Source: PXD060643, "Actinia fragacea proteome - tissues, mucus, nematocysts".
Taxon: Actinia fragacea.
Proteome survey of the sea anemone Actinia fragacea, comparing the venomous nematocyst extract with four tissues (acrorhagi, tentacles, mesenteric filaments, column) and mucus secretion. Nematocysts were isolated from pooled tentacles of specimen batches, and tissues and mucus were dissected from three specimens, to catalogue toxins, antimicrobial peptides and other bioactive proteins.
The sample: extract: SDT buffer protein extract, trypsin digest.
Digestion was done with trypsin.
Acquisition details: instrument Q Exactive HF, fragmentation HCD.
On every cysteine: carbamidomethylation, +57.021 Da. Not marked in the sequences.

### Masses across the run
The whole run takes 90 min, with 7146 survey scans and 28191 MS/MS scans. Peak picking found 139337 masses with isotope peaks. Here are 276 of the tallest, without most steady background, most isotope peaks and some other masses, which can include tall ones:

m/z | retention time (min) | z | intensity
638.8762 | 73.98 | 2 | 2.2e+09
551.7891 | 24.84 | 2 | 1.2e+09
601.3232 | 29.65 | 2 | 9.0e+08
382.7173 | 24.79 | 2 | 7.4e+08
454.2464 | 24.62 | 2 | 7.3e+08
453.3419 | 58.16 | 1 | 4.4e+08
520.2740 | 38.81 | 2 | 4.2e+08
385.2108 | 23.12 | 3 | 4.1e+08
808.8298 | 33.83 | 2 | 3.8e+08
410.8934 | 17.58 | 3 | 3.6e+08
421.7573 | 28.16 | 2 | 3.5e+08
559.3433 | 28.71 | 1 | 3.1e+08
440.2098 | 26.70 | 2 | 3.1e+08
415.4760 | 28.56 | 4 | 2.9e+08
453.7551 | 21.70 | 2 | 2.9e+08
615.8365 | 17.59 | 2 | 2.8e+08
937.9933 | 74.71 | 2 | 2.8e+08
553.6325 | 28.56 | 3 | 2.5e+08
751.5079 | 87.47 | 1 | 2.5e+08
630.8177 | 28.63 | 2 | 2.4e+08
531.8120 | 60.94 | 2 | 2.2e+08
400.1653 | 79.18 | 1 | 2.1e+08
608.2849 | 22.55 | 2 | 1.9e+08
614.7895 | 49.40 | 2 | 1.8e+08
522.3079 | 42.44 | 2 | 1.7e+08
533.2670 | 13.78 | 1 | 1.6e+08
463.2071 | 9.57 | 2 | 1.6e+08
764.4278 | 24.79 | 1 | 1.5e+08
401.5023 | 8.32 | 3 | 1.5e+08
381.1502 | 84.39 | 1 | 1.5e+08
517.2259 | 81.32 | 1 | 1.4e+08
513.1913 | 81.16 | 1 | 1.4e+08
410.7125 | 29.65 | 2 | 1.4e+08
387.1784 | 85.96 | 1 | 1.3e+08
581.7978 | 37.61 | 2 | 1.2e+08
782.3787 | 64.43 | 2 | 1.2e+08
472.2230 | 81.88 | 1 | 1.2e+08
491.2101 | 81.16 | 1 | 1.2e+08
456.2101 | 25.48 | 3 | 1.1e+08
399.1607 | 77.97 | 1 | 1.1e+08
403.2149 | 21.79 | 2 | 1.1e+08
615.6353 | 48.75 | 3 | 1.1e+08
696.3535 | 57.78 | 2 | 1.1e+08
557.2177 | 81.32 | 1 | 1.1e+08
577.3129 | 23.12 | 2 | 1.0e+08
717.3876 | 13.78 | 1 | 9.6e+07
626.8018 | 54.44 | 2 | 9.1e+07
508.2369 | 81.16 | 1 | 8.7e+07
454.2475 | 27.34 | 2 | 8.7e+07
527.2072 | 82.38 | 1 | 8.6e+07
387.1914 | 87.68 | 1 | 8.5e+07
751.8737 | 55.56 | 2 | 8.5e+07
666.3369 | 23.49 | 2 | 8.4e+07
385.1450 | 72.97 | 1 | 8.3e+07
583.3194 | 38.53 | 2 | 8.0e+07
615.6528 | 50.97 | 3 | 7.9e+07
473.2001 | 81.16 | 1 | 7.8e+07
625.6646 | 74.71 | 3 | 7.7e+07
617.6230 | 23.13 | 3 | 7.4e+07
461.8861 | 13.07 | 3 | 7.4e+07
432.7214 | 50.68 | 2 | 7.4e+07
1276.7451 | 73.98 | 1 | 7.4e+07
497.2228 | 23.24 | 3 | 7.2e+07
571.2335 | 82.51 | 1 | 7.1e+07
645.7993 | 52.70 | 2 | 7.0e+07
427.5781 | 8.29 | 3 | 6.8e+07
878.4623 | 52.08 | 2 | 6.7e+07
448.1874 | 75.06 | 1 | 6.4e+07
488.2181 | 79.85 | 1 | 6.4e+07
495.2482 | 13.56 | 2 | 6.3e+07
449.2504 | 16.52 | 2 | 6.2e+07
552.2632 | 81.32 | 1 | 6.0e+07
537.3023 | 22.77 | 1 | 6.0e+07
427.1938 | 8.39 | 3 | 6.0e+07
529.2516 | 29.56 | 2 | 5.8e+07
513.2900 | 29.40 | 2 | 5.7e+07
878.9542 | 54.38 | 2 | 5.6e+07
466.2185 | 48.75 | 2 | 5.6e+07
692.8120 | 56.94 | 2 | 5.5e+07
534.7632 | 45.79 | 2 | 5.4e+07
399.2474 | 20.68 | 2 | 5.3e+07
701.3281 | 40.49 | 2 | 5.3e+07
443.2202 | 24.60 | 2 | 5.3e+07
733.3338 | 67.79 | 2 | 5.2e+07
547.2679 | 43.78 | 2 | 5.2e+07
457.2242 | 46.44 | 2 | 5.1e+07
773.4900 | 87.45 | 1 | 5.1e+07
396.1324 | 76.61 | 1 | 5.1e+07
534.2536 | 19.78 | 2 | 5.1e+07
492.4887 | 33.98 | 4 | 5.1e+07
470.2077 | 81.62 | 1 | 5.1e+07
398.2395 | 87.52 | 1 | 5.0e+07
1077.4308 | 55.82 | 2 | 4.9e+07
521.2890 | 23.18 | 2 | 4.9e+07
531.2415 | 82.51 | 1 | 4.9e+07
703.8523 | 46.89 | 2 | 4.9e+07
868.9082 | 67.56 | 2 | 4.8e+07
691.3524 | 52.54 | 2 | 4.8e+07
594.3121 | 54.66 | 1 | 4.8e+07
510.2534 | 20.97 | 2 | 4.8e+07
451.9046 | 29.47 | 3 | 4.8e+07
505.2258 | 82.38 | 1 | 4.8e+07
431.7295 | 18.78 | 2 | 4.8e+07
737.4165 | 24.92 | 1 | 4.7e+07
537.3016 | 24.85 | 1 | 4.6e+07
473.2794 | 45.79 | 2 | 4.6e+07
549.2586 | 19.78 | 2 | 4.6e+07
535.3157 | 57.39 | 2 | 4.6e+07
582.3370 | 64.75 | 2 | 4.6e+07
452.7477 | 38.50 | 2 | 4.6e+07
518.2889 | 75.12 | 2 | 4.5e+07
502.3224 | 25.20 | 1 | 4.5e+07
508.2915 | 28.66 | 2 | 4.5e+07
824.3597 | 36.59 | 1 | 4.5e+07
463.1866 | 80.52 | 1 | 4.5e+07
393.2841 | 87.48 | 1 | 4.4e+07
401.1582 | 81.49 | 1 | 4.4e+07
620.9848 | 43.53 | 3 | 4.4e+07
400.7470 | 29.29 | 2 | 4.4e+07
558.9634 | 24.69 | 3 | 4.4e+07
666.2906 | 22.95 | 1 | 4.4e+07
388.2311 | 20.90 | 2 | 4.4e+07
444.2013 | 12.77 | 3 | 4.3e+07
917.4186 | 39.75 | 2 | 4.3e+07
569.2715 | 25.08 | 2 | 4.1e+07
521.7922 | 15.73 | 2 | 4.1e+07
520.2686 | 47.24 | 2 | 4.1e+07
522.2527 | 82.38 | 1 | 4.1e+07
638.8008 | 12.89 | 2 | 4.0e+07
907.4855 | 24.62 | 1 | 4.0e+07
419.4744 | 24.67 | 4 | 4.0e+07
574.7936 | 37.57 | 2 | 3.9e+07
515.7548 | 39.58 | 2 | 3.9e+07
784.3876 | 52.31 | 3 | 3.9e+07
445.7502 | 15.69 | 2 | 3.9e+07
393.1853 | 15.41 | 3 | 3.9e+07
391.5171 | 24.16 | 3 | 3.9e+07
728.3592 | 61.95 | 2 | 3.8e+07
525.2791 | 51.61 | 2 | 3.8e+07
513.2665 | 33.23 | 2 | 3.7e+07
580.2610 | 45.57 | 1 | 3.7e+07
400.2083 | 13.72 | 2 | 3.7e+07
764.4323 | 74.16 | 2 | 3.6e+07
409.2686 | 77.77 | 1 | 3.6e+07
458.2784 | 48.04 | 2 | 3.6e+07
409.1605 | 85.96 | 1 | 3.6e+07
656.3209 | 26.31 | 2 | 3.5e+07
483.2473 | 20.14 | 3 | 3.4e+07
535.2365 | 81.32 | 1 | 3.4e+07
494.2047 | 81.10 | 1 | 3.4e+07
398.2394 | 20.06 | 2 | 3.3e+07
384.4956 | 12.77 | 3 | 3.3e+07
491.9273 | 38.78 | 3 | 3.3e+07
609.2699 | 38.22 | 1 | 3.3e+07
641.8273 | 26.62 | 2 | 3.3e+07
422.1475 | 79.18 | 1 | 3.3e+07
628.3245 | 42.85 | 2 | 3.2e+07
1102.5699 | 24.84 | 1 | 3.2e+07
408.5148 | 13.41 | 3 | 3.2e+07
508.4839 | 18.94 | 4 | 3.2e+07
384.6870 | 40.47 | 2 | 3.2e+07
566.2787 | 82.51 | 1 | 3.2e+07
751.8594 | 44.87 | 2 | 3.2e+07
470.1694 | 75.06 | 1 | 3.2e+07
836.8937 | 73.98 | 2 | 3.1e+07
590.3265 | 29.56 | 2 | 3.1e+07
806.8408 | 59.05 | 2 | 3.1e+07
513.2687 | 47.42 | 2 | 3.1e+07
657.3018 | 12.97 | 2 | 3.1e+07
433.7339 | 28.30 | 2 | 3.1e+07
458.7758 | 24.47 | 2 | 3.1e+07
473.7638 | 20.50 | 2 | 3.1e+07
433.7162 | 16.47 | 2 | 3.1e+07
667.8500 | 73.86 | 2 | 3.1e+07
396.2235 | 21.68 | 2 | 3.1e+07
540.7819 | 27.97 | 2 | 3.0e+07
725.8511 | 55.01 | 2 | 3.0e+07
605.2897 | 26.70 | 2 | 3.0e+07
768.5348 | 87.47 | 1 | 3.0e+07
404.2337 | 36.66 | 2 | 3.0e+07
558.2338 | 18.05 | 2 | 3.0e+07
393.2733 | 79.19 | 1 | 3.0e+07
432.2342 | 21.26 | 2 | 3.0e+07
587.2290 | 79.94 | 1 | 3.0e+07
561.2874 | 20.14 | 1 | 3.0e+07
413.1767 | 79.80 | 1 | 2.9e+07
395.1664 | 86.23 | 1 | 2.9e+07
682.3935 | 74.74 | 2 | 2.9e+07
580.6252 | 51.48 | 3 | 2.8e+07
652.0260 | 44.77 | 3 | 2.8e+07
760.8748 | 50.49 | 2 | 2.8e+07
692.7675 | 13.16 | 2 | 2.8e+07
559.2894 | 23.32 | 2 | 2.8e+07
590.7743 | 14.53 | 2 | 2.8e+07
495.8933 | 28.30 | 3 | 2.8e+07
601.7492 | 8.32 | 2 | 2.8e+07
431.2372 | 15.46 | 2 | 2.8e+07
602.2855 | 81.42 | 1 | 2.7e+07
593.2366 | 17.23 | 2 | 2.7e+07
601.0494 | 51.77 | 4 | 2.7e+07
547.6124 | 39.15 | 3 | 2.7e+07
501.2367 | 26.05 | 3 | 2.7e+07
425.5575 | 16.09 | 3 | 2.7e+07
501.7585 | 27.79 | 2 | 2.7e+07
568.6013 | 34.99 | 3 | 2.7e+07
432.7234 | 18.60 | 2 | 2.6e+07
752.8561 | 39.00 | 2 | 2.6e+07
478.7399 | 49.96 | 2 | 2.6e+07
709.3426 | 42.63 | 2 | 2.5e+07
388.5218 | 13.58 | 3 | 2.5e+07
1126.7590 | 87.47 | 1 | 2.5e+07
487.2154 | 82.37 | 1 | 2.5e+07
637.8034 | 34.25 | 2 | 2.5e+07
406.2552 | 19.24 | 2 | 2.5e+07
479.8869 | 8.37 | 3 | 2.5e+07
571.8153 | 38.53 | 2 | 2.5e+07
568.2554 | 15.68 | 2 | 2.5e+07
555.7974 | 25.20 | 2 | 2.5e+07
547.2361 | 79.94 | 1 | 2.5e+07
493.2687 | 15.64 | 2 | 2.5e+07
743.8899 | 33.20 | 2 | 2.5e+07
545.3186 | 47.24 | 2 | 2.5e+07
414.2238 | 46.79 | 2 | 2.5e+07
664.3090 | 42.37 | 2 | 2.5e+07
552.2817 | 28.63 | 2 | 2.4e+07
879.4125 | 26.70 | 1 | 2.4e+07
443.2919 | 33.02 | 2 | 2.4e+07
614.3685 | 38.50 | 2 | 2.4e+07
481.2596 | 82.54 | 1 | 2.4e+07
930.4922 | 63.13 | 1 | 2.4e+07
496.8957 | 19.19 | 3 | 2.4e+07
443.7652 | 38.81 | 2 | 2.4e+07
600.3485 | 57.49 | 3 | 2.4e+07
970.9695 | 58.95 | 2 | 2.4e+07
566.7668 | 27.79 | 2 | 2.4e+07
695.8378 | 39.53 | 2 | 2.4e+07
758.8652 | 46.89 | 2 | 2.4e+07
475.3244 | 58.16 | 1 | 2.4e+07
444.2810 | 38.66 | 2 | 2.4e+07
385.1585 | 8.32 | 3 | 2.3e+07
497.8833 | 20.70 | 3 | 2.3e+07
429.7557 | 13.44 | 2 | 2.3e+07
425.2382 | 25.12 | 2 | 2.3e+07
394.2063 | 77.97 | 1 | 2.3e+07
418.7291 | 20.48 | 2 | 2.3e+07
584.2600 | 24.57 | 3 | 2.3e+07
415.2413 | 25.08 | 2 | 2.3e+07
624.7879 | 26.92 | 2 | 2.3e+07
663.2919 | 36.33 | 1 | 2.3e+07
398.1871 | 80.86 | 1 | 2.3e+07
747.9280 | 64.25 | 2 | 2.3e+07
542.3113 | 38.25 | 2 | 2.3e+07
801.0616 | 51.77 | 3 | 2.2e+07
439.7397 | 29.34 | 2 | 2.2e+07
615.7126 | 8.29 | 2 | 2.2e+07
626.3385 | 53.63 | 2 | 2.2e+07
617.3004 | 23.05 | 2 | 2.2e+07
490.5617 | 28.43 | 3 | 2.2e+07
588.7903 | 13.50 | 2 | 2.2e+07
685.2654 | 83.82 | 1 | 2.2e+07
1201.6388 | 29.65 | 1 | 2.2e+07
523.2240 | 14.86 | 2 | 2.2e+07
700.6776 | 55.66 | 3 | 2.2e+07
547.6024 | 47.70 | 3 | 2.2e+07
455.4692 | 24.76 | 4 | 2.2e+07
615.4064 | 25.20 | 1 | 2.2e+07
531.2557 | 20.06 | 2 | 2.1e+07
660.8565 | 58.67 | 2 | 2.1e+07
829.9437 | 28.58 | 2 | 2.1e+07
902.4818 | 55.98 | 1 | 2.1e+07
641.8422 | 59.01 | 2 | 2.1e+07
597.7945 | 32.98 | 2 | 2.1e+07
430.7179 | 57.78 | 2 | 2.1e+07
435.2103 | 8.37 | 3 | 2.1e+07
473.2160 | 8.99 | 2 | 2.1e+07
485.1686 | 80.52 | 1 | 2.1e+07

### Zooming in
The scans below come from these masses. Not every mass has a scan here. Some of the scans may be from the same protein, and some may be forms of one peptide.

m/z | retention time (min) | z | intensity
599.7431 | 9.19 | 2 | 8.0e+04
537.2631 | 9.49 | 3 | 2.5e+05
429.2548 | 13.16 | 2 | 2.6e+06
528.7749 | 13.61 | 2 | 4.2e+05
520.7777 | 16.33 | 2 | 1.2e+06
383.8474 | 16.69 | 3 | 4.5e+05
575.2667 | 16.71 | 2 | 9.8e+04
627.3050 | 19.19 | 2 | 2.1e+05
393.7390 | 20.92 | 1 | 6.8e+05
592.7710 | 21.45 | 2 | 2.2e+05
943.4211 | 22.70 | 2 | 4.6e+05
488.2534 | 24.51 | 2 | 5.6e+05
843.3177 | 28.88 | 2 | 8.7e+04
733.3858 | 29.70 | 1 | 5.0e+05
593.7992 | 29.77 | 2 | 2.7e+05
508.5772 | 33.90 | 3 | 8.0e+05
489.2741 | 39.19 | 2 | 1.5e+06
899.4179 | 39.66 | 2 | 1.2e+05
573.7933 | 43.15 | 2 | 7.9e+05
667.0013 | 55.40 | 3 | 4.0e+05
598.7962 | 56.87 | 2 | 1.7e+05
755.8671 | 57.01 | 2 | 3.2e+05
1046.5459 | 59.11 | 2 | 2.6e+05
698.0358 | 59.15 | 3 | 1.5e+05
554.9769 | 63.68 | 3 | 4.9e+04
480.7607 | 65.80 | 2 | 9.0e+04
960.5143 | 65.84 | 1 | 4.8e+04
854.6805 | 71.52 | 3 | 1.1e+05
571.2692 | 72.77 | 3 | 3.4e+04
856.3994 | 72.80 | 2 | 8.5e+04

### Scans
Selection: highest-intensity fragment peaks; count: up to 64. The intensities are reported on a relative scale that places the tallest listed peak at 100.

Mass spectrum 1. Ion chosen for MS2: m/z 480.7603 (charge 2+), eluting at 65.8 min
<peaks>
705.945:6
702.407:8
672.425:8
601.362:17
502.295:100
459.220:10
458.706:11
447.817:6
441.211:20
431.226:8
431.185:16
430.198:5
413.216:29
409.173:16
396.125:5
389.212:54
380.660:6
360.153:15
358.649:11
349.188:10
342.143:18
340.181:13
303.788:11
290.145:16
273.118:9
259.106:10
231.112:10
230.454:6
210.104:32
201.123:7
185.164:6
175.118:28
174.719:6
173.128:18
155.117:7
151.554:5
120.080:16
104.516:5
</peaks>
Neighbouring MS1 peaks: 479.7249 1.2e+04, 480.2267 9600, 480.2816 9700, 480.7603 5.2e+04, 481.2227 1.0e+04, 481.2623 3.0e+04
Assignments: {"175.12": "y1 +R", "290.15": "y2 +D", "389.21": "y3 +V", "502.30": "y4 +L", "601.36": "y5 +V", "702.41": "y6 +T", "259.11": "b2 +(pyro)-QF", "360.15": "b3 +T", "459.22": "b4 +V", "273.12": "y2-NH3", "342.14": "b3-H2O", "441.21": "b4-H2O", "231.11": "a2", "431.23": "a4", "173.13": "internal TV-CO", "201.12": "internal TV", "120.08": "imm(F)"}
Peptide call: (pyro)-QFTVLVDR (very strong, 99%)
Protein: Alpha-mannosidase (LOC116289045, A0A6P8HGV7, Actinia tenebrosa)

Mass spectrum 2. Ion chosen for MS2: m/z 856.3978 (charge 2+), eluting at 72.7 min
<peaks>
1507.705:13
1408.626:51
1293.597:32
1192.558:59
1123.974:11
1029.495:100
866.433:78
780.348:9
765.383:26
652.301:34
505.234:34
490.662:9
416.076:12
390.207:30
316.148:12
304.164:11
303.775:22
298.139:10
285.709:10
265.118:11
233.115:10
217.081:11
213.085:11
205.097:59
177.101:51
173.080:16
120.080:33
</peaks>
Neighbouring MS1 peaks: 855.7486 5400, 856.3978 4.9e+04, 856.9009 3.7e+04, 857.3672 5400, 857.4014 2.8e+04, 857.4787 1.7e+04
Assignments: {"390.21": "y3 +TNR", "505.23": "y4 +D", "652.30": "y5 +F", "765.38": "y6 +L", "866.43": "y7 +T", "1029.50": "y8 +Y", "1192.56": "y9 +Y", "1293.60": "y10 +T", "1408.63": "y11 +D", "1507.71": "y12 +V", "205.10": "b2 +GF", "304.16": "b3 +V", "177.10": "a2", "217.08": "internal DT", "265.12": "internal TY", "298.14": "internal VDT-H2O", "316.15": "internal VDT", "120.08": "imm(F)"}
Peptide call: GFVDTYYTLFDTNR (very strong, 99%)
Protein: Nuclear transport factor 2 (LOC116304746, A0A6P8IWP2, Actinia tenebrosa)

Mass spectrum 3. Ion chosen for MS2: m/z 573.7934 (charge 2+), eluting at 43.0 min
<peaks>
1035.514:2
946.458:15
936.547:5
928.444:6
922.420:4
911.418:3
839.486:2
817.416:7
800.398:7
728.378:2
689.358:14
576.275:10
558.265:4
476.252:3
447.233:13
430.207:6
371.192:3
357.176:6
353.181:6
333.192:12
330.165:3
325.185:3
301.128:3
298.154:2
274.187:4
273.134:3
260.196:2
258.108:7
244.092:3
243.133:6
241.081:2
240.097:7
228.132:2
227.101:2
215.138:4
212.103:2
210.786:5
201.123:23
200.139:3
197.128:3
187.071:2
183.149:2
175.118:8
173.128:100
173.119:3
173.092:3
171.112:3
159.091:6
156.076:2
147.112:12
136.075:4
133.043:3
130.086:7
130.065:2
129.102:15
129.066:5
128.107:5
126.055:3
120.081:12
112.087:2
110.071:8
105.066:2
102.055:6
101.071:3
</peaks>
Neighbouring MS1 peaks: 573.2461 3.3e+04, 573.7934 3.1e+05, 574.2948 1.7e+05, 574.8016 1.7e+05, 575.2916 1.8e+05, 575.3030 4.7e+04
Assignments: {"147.11": "y1 +K", "333.19": "y2 +W", "447.23": "y3 +N", "576.28": "y4 +E", "689.36": "y5 +L", "817.42": "y6 +Q", "946.46": "y7 +E", "201.12": "b2 +SI", "330.17": "b3 +E", "129.10": "y1-H2O", "130.09": "y1-NH3", "430.21": "y3-NH3", "558.27": "y4-H2O", "800.40": "y6-NH3", "928.44": "y7-H2O", "173.13": "a2", "215.14": "internal IE-CO", "240.10": "internal EQ-H2O", "243.13": "internal IE", "244.09": "internal EN", "258.11": "internal EQ", "273.13": "internal NW-CO", "301.13": "internal NW", "353.18": "internal IEQ-H2O", "357.18": "internal LEN", "371.19": "internal IEQ", "101.07": "imm(Q)", "102.06": "imm(E)", "159.09": "imm(W)"}
Peptide call: SIEQLENWK (very strong, 99%)
Protein: Uncharacterized protein LOC116296701 (LOC116296701, A0A6P8I7F8, Actinia tenebrosa)

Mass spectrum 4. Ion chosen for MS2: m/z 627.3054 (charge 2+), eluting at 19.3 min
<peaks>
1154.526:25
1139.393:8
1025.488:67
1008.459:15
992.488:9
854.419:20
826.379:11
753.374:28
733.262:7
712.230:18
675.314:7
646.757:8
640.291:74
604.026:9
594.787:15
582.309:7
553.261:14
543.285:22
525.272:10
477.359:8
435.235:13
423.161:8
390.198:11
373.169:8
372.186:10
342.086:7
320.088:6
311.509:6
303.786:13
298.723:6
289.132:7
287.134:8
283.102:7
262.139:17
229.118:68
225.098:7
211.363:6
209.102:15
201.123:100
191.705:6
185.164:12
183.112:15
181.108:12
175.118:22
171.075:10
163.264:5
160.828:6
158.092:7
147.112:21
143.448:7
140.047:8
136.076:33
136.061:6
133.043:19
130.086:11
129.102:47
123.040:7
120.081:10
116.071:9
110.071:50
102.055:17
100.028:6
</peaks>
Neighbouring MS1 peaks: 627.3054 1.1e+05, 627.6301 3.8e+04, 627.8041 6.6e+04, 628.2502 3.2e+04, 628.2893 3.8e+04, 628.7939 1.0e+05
Assignments: {"147.11": "y1 +K", "262.14": "y2 +D", "390.20": "y3 +Q", "553.26": "y4 +Y", "640.29": "y5 +S", "753.37": "y6 +I", "854.42": "y7 +T", "1025.49": "y9 +GN", "1154.53": "y10 +E", "229.12": "b2 +VE", "129.10": "y1-H2O", "130.09": "y1-NH3", "372.19": "y3-H2O", "373.17": "y3-NH3", "1008.46": "y9-NH3", "201.12": "a2", "102.06": "imm(E)", "136.08": "imm(Y)"}
Peptide call: VEGNTISYQDK (very strong, 99%)
Protein: EH domain-binding protein 1-like isoform X1 (LOC116292830, A0A6P8HTM4, Actinia tenebrosa)

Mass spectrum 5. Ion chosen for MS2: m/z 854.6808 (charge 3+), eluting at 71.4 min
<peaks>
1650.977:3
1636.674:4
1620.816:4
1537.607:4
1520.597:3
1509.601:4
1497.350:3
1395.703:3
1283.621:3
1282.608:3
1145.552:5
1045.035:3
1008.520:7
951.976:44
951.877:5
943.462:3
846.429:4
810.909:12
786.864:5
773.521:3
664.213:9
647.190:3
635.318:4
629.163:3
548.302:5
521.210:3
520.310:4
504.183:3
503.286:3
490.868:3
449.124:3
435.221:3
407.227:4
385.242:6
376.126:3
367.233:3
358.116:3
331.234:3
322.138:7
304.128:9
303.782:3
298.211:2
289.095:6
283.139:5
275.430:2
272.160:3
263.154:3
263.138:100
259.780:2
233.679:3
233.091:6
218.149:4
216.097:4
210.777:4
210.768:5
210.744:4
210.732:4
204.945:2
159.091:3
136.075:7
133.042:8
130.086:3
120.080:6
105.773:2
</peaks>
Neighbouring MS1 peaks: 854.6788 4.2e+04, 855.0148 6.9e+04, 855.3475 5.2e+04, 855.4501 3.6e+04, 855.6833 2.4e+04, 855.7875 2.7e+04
Assignments: -
Peptide call: unassigned

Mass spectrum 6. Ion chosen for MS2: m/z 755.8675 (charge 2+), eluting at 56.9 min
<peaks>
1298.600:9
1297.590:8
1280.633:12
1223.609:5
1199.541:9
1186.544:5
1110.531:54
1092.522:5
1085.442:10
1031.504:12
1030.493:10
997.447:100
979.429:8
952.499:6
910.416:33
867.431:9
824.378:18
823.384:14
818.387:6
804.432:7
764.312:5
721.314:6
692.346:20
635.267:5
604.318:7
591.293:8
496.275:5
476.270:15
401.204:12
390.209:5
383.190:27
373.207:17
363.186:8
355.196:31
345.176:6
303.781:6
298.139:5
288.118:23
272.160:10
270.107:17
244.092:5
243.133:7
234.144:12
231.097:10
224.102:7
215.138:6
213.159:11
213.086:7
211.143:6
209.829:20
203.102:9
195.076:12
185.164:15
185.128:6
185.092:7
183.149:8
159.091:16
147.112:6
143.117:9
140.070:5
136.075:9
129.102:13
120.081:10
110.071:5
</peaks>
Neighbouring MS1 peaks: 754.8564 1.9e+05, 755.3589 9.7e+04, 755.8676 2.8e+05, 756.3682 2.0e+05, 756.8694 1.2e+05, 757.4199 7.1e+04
Assignments: {"147.11": "y1 +K", "234.14": "y2 +S", "363.19": "y3 +E", "476.27": "y4 +L", "591.29": "y5 +D", "692.35": "y6 +T", "823.38": "y7 +M", "910.42": "y8 +S", "997.45": "y9 +S", "1110.53": "y10 +L", "1223.61": "y11 +L", "1280.63": "y12 +G", "231.10": "b2 +ET", "288.12": "b3 +G", "401.20": "b4 +L", "129.10": "y1-H2O", "345.18": "y3-H2O", "979.43": "y9-H2O", "1092.52": "y10-H2O", "213.09": "b2-H2O", "270.11": "b3-H2O", "383.19": "b4-H2O", "496.28": "b5-H2O", "203.10": "a2", "373.21": "a4", "215.14": "internal LE-CO", "243.13": "internal LE", "272.16": "internal TGL"}
Peptide call: ETGLLSSMTDLESK (very strong, 99%)
Protein: Alpha-mannosidase (LOC116289045, A0A6P8HGV7, Actinia tenebrosa)

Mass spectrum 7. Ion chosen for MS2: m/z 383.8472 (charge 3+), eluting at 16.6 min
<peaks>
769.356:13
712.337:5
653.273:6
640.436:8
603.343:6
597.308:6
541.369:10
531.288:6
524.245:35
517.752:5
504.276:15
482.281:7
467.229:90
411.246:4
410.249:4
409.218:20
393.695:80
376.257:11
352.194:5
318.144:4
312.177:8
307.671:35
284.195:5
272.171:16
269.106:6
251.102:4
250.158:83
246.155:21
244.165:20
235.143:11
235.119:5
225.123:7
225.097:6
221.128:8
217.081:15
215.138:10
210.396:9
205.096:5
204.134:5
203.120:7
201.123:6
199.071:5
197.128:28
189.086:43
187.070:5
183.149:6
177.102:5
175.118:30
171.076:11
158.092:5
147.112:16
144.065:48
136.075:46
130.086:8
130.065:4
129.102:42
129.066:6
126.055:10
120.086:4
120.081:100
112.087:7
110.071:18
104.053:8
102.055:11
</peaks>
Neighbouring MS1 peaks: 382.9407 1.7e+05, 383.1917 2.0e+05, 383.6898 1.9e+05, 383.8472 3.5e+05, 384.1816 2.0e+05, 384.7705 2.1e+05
Assignments: {"175.12": "y1 +R", "272.17": "y2 +P", "250.16": "y4^2 +AR", "307.67": "y5^2 +D", "393.70": "y7^2 +GD", "467.23": "y8^2 +F", "517.75": "y9^2 +T", "217.08": "b2 +DT", "158.09": "y1-NH3", "411.25": "y3-NH3", "482.28": "y4-NH3", "597.31": "y5-NH3", "712.34": "y6-NH3", "769.36": "y7-NH3", "199.07": "b2-H2O", "189.09": "a2", "177.10": "internal FG-CO", "187.07": "internal DA", "205.10": "internal FG", "112.09": "imm(R-NH3)", "120.08": "imm(F)"}
Peptide call: DTFGDDARPR (very strong, 99%)
Protein: Alpha-mannosidase (LOC116289045, A0A6P8HGV7, Actinia tenebrosa)

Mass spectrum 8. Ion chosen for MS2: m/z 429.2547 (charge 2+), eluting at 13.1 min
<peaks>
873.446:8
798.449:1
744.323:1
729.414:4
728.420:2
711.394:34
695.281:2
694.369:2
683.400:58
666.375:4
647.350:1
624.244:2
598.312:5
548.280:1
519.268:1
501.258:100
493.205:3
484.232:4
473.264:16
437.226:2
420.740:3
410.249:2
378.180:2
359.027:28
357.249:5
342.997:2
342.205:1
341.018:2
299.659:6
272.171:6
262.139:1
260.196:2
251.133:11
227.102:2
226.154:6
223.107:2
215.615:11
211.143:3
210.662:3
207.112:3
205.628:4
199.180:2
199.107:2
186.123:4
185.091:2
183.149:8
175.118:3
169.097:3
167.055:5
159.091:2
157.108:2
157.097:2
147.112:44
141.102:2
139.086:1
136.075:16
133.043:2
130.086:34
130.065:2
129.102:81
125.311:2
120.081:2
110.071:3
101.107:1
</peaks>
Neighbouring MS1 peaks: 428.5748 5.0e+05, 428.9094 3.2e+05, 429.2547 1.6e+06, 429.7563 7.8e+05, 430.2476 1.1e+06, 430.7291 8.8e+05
Assignments: {"147.11": "y1 +K", "260.20": "y2 +I", "357.25": "y3 +P", "729.41": "y6 +DKE", "501.26": "b4", "251.13": "b4^2", "598.31": "b5 +P", "299.66": "b5^2", "711.39": "b6 +I", "129.10": "y1-H2O", "130.09": "y1-NH3", "227.10": "b2-NH3", "484.23": "b4-NH3", "694.37": "b6-NH3", "101.11": "a1", "473.26": "a4", "683.40": "a6", "420.74": "prec-NH3^2", "183.15": "internal PI-CO", "211.14": "internal PI"}
Peptide call: KDKEPIK (weak, 60%)
Protein: Uncharacterized protein LOC116296258 (LOC116296258, A0A6P8HXN1, Actinia tenebrosa), if the peptide is right

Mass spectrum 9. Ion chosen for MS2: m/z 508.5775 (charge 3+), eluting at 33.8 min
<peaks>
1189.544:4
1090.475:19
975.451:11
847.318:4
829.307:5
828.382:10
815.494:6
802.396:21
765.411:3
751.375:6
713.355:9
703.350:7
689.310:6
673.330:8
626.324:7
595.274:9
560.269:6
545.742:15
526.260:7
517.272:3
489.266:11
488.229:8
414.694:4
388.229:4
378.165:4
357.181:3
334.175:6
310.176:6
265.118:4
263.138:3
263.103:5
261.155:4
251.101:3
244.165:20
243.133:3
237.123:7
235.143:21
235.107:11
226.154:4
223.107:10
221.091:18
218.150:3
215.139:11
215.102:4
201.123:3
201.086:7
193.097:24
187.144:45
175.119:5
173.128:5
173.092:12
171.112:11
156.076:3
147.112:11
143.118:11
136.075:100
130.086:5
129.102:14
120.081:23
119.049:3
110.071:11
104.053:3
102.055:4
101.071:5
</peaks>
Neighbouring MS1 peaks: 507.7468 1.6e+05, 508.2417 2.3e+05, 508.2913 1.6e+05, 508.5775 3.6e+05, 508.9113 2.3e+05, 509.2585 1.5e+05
Assignments: -
Peptide call: not identified

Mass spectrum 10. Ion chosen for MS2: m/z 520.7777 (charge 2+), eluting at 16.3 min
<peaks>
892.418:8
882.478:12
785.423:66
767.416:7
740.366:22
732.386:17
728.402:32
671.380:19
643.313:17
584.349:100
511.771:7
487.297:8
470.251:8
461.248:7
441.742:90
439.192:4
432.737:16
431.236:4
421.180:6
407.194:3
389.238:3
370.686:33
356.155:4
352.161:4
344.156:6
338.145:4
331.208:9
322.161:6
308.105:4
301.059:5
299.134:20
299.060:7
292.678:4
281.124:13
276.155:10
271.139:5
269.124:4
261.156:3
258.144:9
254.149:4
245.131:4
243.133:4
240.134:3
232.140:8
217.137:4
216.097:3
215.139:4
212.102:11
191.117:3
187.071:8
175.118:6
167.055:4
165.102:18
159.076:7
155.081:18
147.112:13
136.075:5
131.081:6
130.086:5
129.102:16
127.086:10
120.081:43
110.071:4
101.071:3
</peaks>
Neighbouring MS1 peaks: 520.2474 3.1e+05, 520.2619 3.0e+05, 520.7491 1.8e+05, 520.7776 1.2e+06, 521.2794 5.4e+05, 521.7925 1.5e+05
Assignments: {"175.12": "y1 +R", "232.14": "y2 +G", "331.21": "y3 +V", "487.30": "y5 +GV", "584.35": "y6 +P", "292.68": "y6^2", "671.38": "y7 +S", "728.40": "y8 +G", "785.42": "y9 +G", "882.48": "y10 +P", "441.74": "y10^2", "470.25": "y11^2 +G", "159.08": "b2 +TG", "767.42": "y9-H2O", "432.74": "y10-H2O^2", "461.25": "y11-H2O^2", "352.16": "b5-H2O", "439.19": "b6-H2O", "131.08": "a2", "511.77": "prec-H2O^2", "127.09": "internal GP-CO", "155.08": "internal GP", "212.10": "internal GPG", "254.15": "internal PGV", "269.12": "internal GPGG", "299.13": "internal PGGS"}
Peptide call: TGPGGSPGVVGR (very strong, 99%)
Protein: Fibropellin-1-like (LOC116299776, A0A6P8I8G8, Actinia tenebrosa)

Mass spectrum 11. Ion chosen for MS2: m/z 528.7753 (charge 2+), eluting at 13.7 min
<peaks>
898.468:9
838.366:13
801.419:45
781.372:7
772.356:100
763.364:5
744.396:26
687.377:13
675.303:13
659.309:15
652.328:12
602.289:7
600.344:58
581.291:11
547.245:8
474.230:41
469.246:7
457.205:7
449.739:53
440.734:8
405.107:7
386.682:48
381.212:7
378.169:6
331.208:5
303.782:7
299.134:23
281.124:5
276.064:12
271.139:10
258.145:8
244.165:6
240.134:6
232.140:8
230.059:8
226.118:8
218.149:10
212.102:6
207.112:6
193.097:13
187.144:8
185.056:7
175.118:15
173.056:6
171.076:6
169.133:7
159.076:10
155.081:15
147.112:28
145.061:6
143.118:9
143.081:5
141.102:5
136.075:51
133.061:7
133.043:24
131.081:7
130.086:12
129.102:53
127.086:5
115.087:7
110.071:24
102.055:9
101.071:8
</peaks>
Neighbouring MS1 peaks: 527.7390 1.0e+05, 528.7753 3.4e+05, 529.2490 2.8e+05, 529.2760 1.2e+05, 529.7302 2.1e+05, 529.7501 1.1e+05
Relative to scan 10, this peptide measures about 16.00 Da heavier. Shared peaks include that scan's b2, y1, y2 and y3. Shifted by that mass: that scan's y6 to 600.34, y7 to 687.38, y8 to 744.40, y9 to 801.42, y10 to 898.47.
Assignments: {"175.12": "y1 +R", "232.14": "y2 +G", "331.21": "y3 +V", "600.34": "y6 +P(ox)GV", "687.38": "y7 +S", "744.40": "y8 +G", "801.42": "y9 +G", "898.47": "y10 +P", "449.74": "y10^2", "159.08": "b2 +TG", "457.21": "b6", "440.73": "y10-H2O^2", "469.25": "y11-H2O^2", "131.08": "a2", "212.10": "internal GPG", "299.13": "internal PGGS"}
Peptide call: TGPGGSP(ox)GVVGR (moderate, 70%)
Protein: Fibropellin-1-like (LOC116299776, A0A6P8I8G8, Actinia tenebrosa), if the peptide is right

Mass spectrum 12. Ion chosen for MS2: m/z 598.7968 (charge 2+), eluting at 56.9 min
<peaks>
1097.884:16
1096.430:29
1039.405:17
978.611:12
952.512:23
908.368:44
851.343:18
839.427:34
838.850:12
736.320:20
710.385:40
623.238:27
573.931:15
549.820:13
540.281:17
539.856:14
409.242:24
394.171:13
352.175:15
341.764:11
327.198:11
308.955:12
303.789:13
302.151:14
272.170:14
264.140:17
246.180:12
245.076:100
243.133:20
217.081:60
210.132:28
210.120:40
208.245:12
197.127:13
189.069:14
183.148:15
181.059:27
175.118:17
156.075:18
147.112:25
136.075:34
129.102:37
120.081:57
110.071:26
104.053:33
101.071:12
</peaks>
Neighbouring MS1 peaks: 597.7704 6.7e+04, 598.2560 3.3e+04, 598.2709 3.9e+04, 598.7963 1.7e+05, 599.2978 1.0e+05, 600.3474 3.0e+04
Assignments: {"147.11": "y1 +K", "246.18": "y2 +V", "409.24": "y3 +Y", "540.28": "y4 +M", "710.39": "y6 +GL", "839.43": "y7 +E", "952.51": "y8 +L", "245.08": "b2 +DE", "129.10": "y1-H2O", "217.08": "a2", "302.15": "internal GLM", "104.05": "imm(M)", "136.08": "imm(Y)"}
Peptide call: DELEGLMYVK (very strong, 99%)
Protein: EH domain-binding protein 1-like isoform X1 (LOC116292830, A0A6P8HTM4, Actinia tenebrosa)

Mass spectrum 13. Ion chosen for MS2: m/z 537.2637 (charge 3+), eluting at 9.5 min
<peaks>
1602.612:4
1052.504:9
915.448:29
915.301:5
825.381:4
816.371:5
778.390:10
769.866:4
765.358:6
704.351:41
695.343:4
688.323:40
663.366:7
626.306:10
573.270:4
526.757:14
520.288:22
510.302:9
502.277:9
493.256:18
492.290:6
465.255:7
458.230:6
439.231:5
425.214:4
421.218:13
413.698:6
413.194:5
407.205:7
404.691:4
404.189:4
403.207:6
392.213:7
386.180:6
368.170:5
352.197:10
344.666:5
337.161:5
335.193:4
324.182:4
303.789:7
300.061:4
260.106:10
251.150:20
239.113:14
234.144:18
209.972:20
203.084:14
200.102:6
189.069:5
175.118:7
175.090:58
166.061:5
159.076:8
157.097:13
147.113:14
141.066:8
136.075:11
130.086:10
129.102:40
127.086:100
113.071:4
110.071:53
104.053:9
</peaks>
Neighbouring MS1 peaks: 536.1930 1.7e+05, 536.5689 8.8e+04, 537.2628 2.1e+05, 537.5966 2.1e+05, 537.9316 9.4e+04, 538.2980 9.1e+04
Assignments: -
Peptide call: no reliable match

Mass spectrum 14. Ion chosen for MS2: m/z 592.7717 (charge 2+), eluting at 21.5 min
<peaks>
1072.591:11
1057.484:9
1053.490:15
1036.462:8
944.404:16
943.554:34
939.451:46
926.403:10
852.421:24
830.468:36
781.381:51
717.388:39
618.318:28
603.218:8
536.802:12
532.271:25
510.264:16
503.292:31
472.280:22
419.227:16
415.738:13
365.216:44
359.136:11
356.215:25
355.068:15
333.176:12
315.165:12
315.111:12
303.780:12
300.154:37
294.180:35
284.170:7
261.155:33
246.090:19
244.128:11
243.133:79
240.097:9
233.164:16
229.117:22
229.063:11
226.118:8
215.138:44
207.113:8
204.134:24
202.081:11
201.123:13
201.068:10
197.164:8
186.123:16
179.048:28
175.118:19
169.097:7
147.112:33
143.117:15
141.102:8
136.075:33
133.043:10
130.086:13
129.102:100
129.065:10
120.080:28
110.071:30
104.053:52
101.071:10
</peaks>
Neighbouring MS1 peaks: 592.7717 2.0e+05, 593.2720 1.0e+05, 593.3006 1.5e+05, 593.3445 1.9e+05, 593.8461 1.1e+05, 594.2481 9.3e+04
Assignments: {"175.12": "y1 +R", "503.29": "y4 +NTI", "618.32": "y5 +D", "781.38": "y6 +Y", "852.42": "y7 +A", "939.45": "y8 +S", "1053.49": "y9 +N", "246.09": "b2 +MN", "1036.46": "y9-NH3", "229.06": "b2-NH3", "315.11": "b3-H2O", "104.05": "imm(M)", "136.08": "imm(Y)"}
Peptide call: MNSAYDNTIR (very strong, 99%)
Protein: Uncharacterized protein LOC116296701 (LOC116296701, A0A6P8I7F8, Actinia tenebrosa)

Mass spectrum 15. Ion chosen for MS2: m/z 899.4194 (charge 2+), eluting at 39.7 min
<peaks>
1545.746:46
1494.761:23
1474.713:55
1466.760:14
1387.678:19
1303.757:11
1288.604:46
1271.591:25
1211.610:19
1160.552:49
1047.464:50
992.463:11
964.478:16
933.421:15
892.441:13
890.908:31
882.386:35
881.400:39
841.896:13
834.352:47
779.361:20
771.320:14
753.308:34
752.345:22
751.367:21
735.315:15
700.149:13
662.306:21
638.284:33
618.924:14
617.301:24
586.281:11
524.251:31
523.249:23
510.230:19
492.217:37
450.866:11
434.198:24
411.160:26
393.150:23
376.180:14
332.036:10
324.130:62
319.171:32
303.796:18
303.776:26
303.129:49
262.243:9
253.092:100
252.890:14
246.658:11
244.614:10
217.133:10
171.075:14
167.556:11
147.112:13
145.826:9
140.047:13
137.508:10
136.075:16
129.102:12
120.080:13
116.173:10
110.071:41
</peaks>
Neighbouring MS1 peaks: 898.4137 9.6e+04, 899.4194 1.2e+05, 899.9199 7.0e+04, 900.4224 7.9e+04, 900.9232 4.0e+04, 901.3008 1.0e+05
Assignments: {"319.17": "y3 +SGR", "434.20": "y4 +D", "662.31": "y6 +ID", "834.35": "y8 +GD", "933.42": "y9 +V", "1047.46": "y10 +N", "1160.55": "y11 +L", "1288.60": "y12 +Q", "1387.68": "y13 +V", "1474.71": "y14 +S", "1545.75": "y15 +A", "841.90": "y16^2 +H", "253.09": "b2 +DH", "324.13": "b3 +A", "411.16": "b4 +S", "510.23": "b5 +V", "638.28": "b6 +Q", "751.37": "b7 +L", "964.48": "b9 +NV", "1271.59": "y12-NH3", "393.15": "b4-H2O", "492.22": "b5-H2O", "890.91": "prec-NH3^2", "110.07": "imm(H)"}
Peptide call: DHASVQLNVGDIDDSGR (very strong, 99%)
Protein: 40S ribosomal protein S21 (LOC116293629, A0A6P8HPF4, Actinia tenebrosa)

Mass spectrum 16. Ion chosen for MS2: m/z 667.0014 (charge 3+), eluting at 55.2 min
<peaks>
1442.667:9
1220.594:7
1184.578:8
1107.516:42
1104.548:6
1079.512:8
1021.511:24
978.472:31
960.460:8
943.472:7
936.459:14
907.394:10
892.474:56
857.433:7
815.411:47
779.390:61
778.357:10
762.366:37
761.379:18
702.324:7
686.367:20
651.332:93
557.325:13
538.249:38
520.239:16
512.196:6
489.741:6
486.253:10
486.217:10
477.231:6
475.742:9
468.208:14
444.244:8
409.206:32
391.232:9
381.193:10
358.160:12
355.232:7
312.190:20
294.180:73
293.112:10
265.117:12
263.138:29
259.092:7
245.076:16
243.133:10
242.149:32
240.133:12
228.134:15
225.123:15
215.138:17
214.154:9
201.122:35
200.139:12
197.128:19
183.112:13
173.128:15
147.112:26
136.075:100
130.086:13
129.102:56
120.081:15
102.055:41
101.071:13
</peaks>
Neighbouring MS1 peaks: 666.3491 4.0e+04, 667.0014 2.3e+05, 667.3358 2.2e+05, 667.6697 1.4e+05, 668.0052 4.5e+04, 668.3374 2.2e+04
Assignments: -
Peptide call: none found

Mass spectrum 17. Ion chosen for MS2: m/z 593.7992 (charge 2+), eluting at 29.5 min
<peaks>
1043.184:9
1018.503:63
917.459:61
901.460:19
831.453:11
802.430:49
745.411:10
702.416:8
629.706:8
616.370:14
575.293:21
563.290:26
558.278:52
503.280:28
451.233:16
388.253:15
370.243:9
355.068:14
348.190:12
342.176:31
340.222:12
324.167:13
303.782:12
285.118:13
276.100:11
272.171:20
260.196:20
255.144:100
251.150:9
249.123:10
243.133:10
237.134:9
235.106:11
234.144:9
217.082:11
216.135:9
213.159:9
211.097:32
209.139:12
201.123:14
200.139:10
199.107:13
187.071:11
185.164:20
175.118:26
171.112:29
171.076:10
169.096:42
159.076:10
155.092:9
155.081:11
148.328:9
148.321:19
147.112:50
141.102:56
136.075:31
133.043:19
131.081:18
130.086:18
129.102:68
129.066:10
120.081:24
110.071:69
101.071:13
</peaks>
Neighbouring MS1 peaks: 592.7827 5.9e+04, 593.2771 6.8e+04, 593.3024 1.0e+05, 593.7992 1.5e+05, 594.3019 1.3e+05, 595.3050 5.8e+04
Assignments: -
Peptide call: unidentified

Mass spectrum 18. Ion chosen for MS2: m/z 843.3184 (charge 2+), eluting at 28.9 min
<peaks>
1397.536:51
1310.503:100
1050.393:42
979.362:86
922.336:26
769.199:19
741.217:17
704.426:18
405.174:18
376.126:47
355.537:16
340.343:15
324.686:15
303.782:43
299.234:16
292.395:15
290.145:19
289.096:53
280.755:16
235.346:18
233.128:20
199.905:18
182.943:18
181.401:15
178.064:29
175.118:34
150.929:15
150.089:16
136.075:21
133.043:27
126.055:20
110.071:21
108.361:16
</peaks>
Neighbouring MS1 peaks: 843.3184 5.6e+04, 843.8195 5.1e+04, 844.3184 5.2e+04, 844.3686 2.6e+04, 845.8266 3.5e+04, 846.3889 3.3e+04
Assignments: {"175.12": "y1 +R", "290.15": "y2 +D", "405.17": "y3 +D", "922.34": "y7", "979.36": "y8 +G", "1050.39": "y9 +A", "1310.50": "y11 +PY", "1397.54": "y12 +S", "289.10": "b2 +CQ", "376.13": "b3 +S", "133.04": "a1", "136.08": "imm(Y)"}
Peptide call: CQSPYAGPMCEDDR (very strong, 99%)
Protein: Fibropellin-1-like (LOC116299776, A0A6P8I8G8, Actinia tenebrosa)

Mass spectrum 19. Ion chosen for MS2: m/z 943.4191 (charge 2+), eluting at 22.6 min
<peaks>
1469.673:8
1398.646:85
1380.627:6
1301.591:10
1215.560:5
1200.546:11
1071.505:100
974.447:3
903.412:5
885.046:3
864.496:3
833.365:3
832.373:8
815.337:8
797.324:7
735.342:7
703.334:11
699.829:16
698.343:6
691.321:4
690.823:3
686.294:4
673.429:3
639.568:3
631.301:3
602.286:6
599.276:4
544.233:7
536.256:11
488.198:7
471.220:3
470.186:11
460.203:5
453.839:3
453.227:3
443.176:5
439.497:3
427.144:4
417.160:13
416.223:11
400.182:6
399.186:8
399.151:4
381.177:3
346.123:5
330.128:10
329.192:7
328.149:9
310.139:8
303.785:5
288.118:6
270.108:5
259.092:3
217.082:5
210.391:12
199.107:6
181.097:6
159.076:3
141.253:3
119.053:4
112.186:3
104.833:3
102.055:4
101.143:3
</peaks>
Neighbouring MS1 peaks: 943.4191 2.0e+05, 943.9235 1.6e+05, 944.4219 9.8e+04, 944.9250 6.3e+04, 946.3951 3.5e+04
Assignments: {"329.19": "y3 +PGR", "416.22": "y4 +S", "602.29": "y6 +GE", "703.33": "y7 +T", "832.37": "y8 +E", "903.41": "y9 +A", "974.45": "y10 +A", "1071.51": "y11 +P", "536.26": "y11^2", "1200.55": "y12 +E", "1301.59": "y13 +T", "1398.65": "y14 +P", "699.83": "y14^2", "1469.67": "y15 +A", "735.34": "y15^2", "159.08": "b2 +AS", "288.12": "b3 +E", "417.16": "b4 +E", "488.20": "b5 +A", "686.29": "b7 +PT", "815.34": "b8 +E", "1380.63": "y14-H2O", "690.82": "y14-H2O^2", "270.11": "b3-H2O", "399.15": "b4-H2O", "470.19": "b5-H2O", "797.32": "b8-H2O", "460.20": "a5", "181.10": "internal PT-H2O", "199.11": "internal PT", "217.08": "internal SE", "259.09": "internal EE", "310.14": "internal PTE-H2O", "328.15": "internal PTE", "330.13": "internal EEA", "346.12": "internal SEE", "399.19": "internal EAPT", "102.06": "imm(E)", "691.32": "y14-H2O^2 iso1"}
Peptide call: ASEEAPTEPAAETGESPGR (very strong, 99%)
Protein: Protein phosphatase 1 regulatory subunit 12B-like (LOC116303721, A0A6P8IQ22, Actinia tenebrosa)

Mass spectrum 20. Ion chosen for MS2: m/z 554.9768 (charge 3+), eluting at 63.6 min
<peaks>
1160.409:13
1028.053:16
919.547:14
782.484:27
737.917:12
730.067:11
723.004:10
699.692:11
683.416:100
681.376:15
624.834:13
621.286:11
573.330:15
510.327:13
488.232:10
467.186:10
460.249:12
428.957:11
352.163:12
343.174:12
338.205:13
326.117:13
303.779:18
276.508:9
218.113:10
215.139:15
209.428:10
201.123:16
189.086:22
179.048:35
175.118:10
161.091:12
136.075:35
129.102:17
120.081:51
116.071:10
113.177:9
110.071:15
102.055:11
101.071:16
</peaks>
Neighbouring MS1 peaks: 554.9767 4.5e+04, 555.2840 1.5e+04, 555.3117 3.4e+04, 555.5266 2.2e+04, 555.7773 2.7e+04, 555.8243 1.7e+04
Assignments: {"175.12": "y1 +R", "683.42": "y6", "782.48": "y7 +V", "919.55": "y8 +H", "624.83": "y11^2 +DDV", "681.38": "y12^2 +L", "737.92": "y13^2 +L", "189.09": "b2 +TS", "161.09": "a2", "467.19": "internal DDVH", "110.07": "imm(H)"}
Peptide call: TSLLDDVHVPAINIR (very strong, 99%)
Protein: U4/U6.U5 tri-snRNP-associated protein 1-like (LOC116297973, A0A6P8I2V2, Actinia tenebrosa)

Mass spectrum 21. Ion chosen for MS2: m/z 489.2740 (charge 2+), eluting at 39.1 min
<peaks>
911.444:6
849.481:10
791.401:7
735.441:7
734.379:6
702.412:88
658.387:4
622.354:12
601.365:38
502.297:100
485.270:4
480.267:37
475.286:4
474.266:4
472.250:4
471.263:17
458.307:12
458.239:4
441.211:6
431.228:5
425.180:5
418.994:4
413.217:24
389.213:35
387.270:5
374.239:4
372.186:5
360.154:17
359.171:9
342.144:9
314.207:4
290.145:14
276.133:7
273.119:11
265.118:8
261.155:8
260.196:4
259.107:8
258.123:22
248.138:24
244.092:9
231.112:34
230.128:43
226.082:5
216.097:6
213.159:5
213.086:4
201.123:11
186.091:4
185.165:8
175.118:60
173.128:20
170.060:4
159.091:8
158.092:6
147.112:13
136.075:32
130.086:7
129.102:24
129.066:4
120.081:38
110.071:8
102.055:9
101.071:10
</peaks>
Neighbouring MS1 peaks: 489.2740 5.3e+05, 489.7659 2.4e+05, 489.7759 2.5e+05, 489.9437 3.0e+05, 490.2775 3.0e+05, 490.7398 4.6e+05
Relative to scan 1, the neutral mass is about 17.03 Da heavier. The peaks in common include scan 1's y1, y2, y3, y4, y5 and y6. Shifted by that mass: that scan's b2 to 276.13.
Assignments: {"175.12": "y1 +R", "290.15": "y2 +D", "389.21": "y3 +V", "502.30": "y4 +L", "601.37": "y5 +V", "702.41": "y6 +T", "849.48": "y7 +F", "276.13": "b2 +QF", "158.09": "y1-NH3", "273.12": "y2-NH3", "372.19": "y3-NH3", "485.27": "y4-NH3", "258.12": "b2-H2O", "259.11": "b2-NH3", "359.17": "b3-H2O", "360.15": "b3-NH3", "458.24": "b4-H2O", "101.07": "a1", "248.14": "a2", "480.27": "prec-H2O^2", "173.13": "internal TV-CO", "185.17": "internal VL-CO", "201.12": "internal TV", "213.16": "internal VL", "314.21": "internal TVL", "120.08": "imm(F)"}
Peptide call: QFTVLVDR (very strong, 99%)
Protein: Alpha-mannosidase (LOC116289045, A0A6P8HGV7, Actinia tenebrosa)

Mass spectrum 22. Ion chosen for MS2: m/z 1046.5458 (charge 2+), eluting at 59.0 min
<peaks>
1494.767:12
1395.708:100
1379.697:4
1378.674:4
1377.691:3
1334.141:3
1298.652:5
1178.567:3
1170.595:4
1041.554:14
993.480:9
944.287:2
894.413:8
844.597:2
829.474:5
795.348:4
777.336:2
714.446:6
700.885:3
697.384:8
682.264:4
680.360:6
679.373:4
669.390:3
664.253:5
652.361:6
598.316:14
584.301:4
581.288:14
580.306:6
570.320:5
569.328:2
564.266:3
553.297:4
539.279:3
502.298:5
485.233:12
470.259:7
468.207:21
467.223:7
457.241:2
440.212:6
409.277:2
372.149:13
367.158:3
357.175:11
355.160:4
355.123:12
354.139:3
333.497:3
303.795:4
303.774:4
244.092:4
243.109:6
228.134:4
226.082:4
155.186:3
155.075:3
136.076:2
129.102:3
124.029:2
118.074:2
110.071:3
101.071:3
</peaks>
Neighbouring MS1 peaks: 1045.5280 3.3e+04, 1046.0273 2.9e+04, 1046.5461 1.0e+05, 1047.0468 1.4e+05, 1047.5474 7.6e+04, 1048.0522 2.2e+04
Assignments: {"502.30": "y5", "714.45": "y7 +IV", "829.47": "y8 +D", "1041.55": "y10 +PD", "1170.60": "y11 +E", "1298.65": "y13 +GA", "1395.71": "y14 +P", "1494.77": "y15 +V", "243.11": "b2 +QN", "372.15": "b3 +E", "485.23": "b4 +L", "598.32": "b5 +L", "697.38": "b6 +V", "129.10": "y1-H2O", "1377.69": "y14-H2O", "226.08": "b2-NH3", "354.14": "b3-H2O", "355.12": "b3-NH3", "467.22": "b4-H2O", "468.21": "b4-NH3", "580.31": "b5-H2O", "581.29": "b5-NH3", "679.37": "b6-H2O", "680.36": "b6-NH3", "101.07": "a1", "457.24": "a4", "570.32": "a5", "669.39": "a6", "244.09": "internal NE", "355.16": "internal PGAE", "357.18": "internal NEL", "470.26": "internal NELL"}
Peptide call: QNELLVPGAEPDDIVVANAK (very strong, 99%)
Protein: Protein phosphatase 1 regulatory subunit 12B-like (LOC116303721, A0A6P8IQ22, Actinia tenebrosa)

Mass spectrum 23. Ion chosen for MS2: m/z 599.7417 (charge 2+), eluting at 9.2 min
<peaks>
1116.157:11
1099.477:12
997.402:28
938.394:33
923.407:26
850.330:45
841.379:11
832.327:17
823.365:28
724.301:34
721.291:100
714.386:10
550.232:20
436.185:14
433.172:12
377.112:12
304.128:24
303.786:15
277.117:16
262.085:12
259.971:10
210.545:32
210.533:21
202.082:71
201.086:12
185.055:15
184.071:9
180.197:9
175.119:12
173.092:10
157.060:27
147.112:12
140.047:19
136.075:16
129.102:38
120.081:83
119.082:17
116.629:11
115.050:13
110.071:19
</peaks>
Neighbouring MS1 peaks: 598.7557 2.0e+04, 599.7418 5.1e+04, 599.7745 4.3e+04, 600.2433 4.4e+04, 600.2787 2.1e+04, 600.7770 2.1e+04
Assignments: {"147.11": "y1 +K", "436.19": "y3 +CE", "550.23": "y4 +N", "721.29": "y6 +GN", "850.33": "y7 +E", "997.40": "y8 +F", "202.08": "b2 +SN", "129.10": "y1-H2O", "832.33": "y7-H2O", "184.07": "b2-H2O", "185.06": "b2-NH3", "277.12": "internal FE", "120.08": "imm(F)"}
Peptide call: SNFEGNNCEK (very strong, 99%)
Protein: Fibropellin-1-like (LOC116299776, A0A6P8I8G8, Actinia tenebrosa)

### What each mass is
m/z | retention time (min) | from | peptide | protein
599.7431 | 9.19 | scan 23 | SNFEGNNCEK | Fibropellin-1-like (A0A6P8I8G8)
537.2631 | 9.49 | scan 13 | unlabelled | -
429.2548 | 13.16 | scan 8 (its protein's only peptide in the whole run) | KDKEPIK (uncertain) | Uncharacterized protein LOC116296258 (A0A6P8HXN1), if the peptide is right (rests on one peptide)
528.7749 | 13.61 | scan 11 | TGPGGSP(ox)GVVGR (uncertain) | Fibropellin-1-like (A0A6P8I8G8), if the peptide is right
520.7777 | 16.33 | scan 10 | TGPGGSPGVVGR | Fibropellin-1-like (A0A6P8I8G8)
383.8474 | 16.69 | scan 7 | DTFGDDARPR | Alpha-mannosidase (A0A6P8HGV7)
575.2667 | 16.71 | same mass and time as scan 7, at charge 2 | DTFGDDARPR | Alpha-mannosidase (A0A6P8HGV7)
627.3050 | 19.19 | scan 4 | VEGNTISYQDK | EH domain-binding protein 1-like isoform X1 (A0A6P8HTM4)
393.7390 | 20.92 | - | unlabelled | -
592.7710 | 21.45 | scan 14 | MNSAYDNTIR | Uncharacterized protein LOC116296701 (A0A6P8I7F8)
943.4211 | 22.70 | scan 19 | ASEEAPTEPAAETGESPGR | Protein phosphatase 1 regulatory subunit 12B-like (A0A6P8IQ22)
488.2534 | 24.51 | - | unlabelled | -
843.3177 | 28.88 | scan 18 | CQSPYAGPMCEDDR | Fibropellin-1-like (A0A6P8I8G8)
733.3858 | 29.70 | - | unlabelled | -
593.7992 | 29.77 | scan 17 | unlabelled | -
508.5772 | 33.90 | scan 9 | unlabelled | -
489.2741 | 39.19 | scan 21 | QFTVLVDR | Alpha-mannosidase (A0A6P8HGV7)
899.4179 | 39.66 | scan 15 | DHASVQLNVGDIDDSGR | 40S ribosomal protein S21 (A0A6P8HPF4)
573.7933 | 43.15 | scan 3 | SIEQLENWK | Uncharacterized protein LOC116296701 (A0A6P8I7F8)
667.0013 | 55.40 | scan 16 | unlabelled | -
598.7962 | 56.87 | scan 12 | DELEGLMYVK | EH domain-binding protein 1-like isoform X1 (A0A6P8HTM4)
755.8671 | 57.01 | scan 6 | ETGLLSSMTDLESK | Alpha-mannosidase (A0A6P8HGV7)
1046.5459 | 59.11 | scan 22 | QNELLVPGAEPDDIVVANAK | Protein phosphatase 1 regulatory subunit 12B-like (A0A6P8IQ22)
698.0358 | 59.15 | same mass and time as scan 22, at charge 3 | QNELLVPGAEPDDIVVANAK | Protein phosphatase 1 regulatory subunit 12B-like (A0A6P8IQ22)
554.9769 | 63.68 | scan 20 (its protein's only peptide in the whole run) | TSLLDDVHVPAINIR | U4/U6.U5 tri-snRNP-associated protein 1-like (A0A6P8I2V2) (rests on one peptide)
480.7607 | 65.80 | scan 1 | (pyro)-QFTVLVDR | Alpha-mannosidase (A0A6P8HGV7)
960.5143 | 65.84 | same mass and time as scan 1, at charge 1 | (pyro)-QFTVLVDR | Alpha-mannosidase (A0A6P8HGV7)
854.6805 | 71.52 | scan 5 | unlabelled | -
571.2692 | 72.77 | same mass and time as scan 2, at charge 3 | GFVDTYYTLFDTNR | Nuclear transport factor 2 (A0A6P8IWP2)
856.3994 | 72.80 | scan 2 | GFVDTYYTLFDTNR | Nuclear transport factor 2 (A0A6P8IWP2)

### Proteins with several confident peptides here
- Scans 1, 6, 7 and 21: 3 peptides of Alpha-mannosidase (LOC116289045, A0A6P8HGV7, Actinia tenebrosa). These scans cover residues 157-166, 606-619 and 777-784 of its 1006 residues.
- Scans 3 and 14: 2 peptides of Uncharacterized protein LOC116296701 (LOC116296701, A0A6P8I7F8, Actinia tenebrosa). These scans cover residues 74-82 and 84-93 of its 105 residues.
- Scans 4 and 12: 2 peptides of EH domain-binding protein 1-like isoform X1 (LOC116292830, A0A6P8HTM4, Actinia tenebrosa). These scans cover residues 238-247 and 284-294 of its 570 residues.
- Scans 10, 18 and 23: 3 peptides of Fibropellin-1-like (LOC116299776, A0A6P8I8G8, Actinia tenebrosa). These scans cover residues 367-380, 474-483 and 554-565 of its 794 residues. Scan 11 may belong here too.
- Scans 19 and 22: 2 peptides of Protein phosphatase 1 regulatory subunit 12B-like (LOC116303721, A0A6P8IQ22, Actinia tenebrosa). These scans cover residues 85-103 and 159-178 of its 255 residues.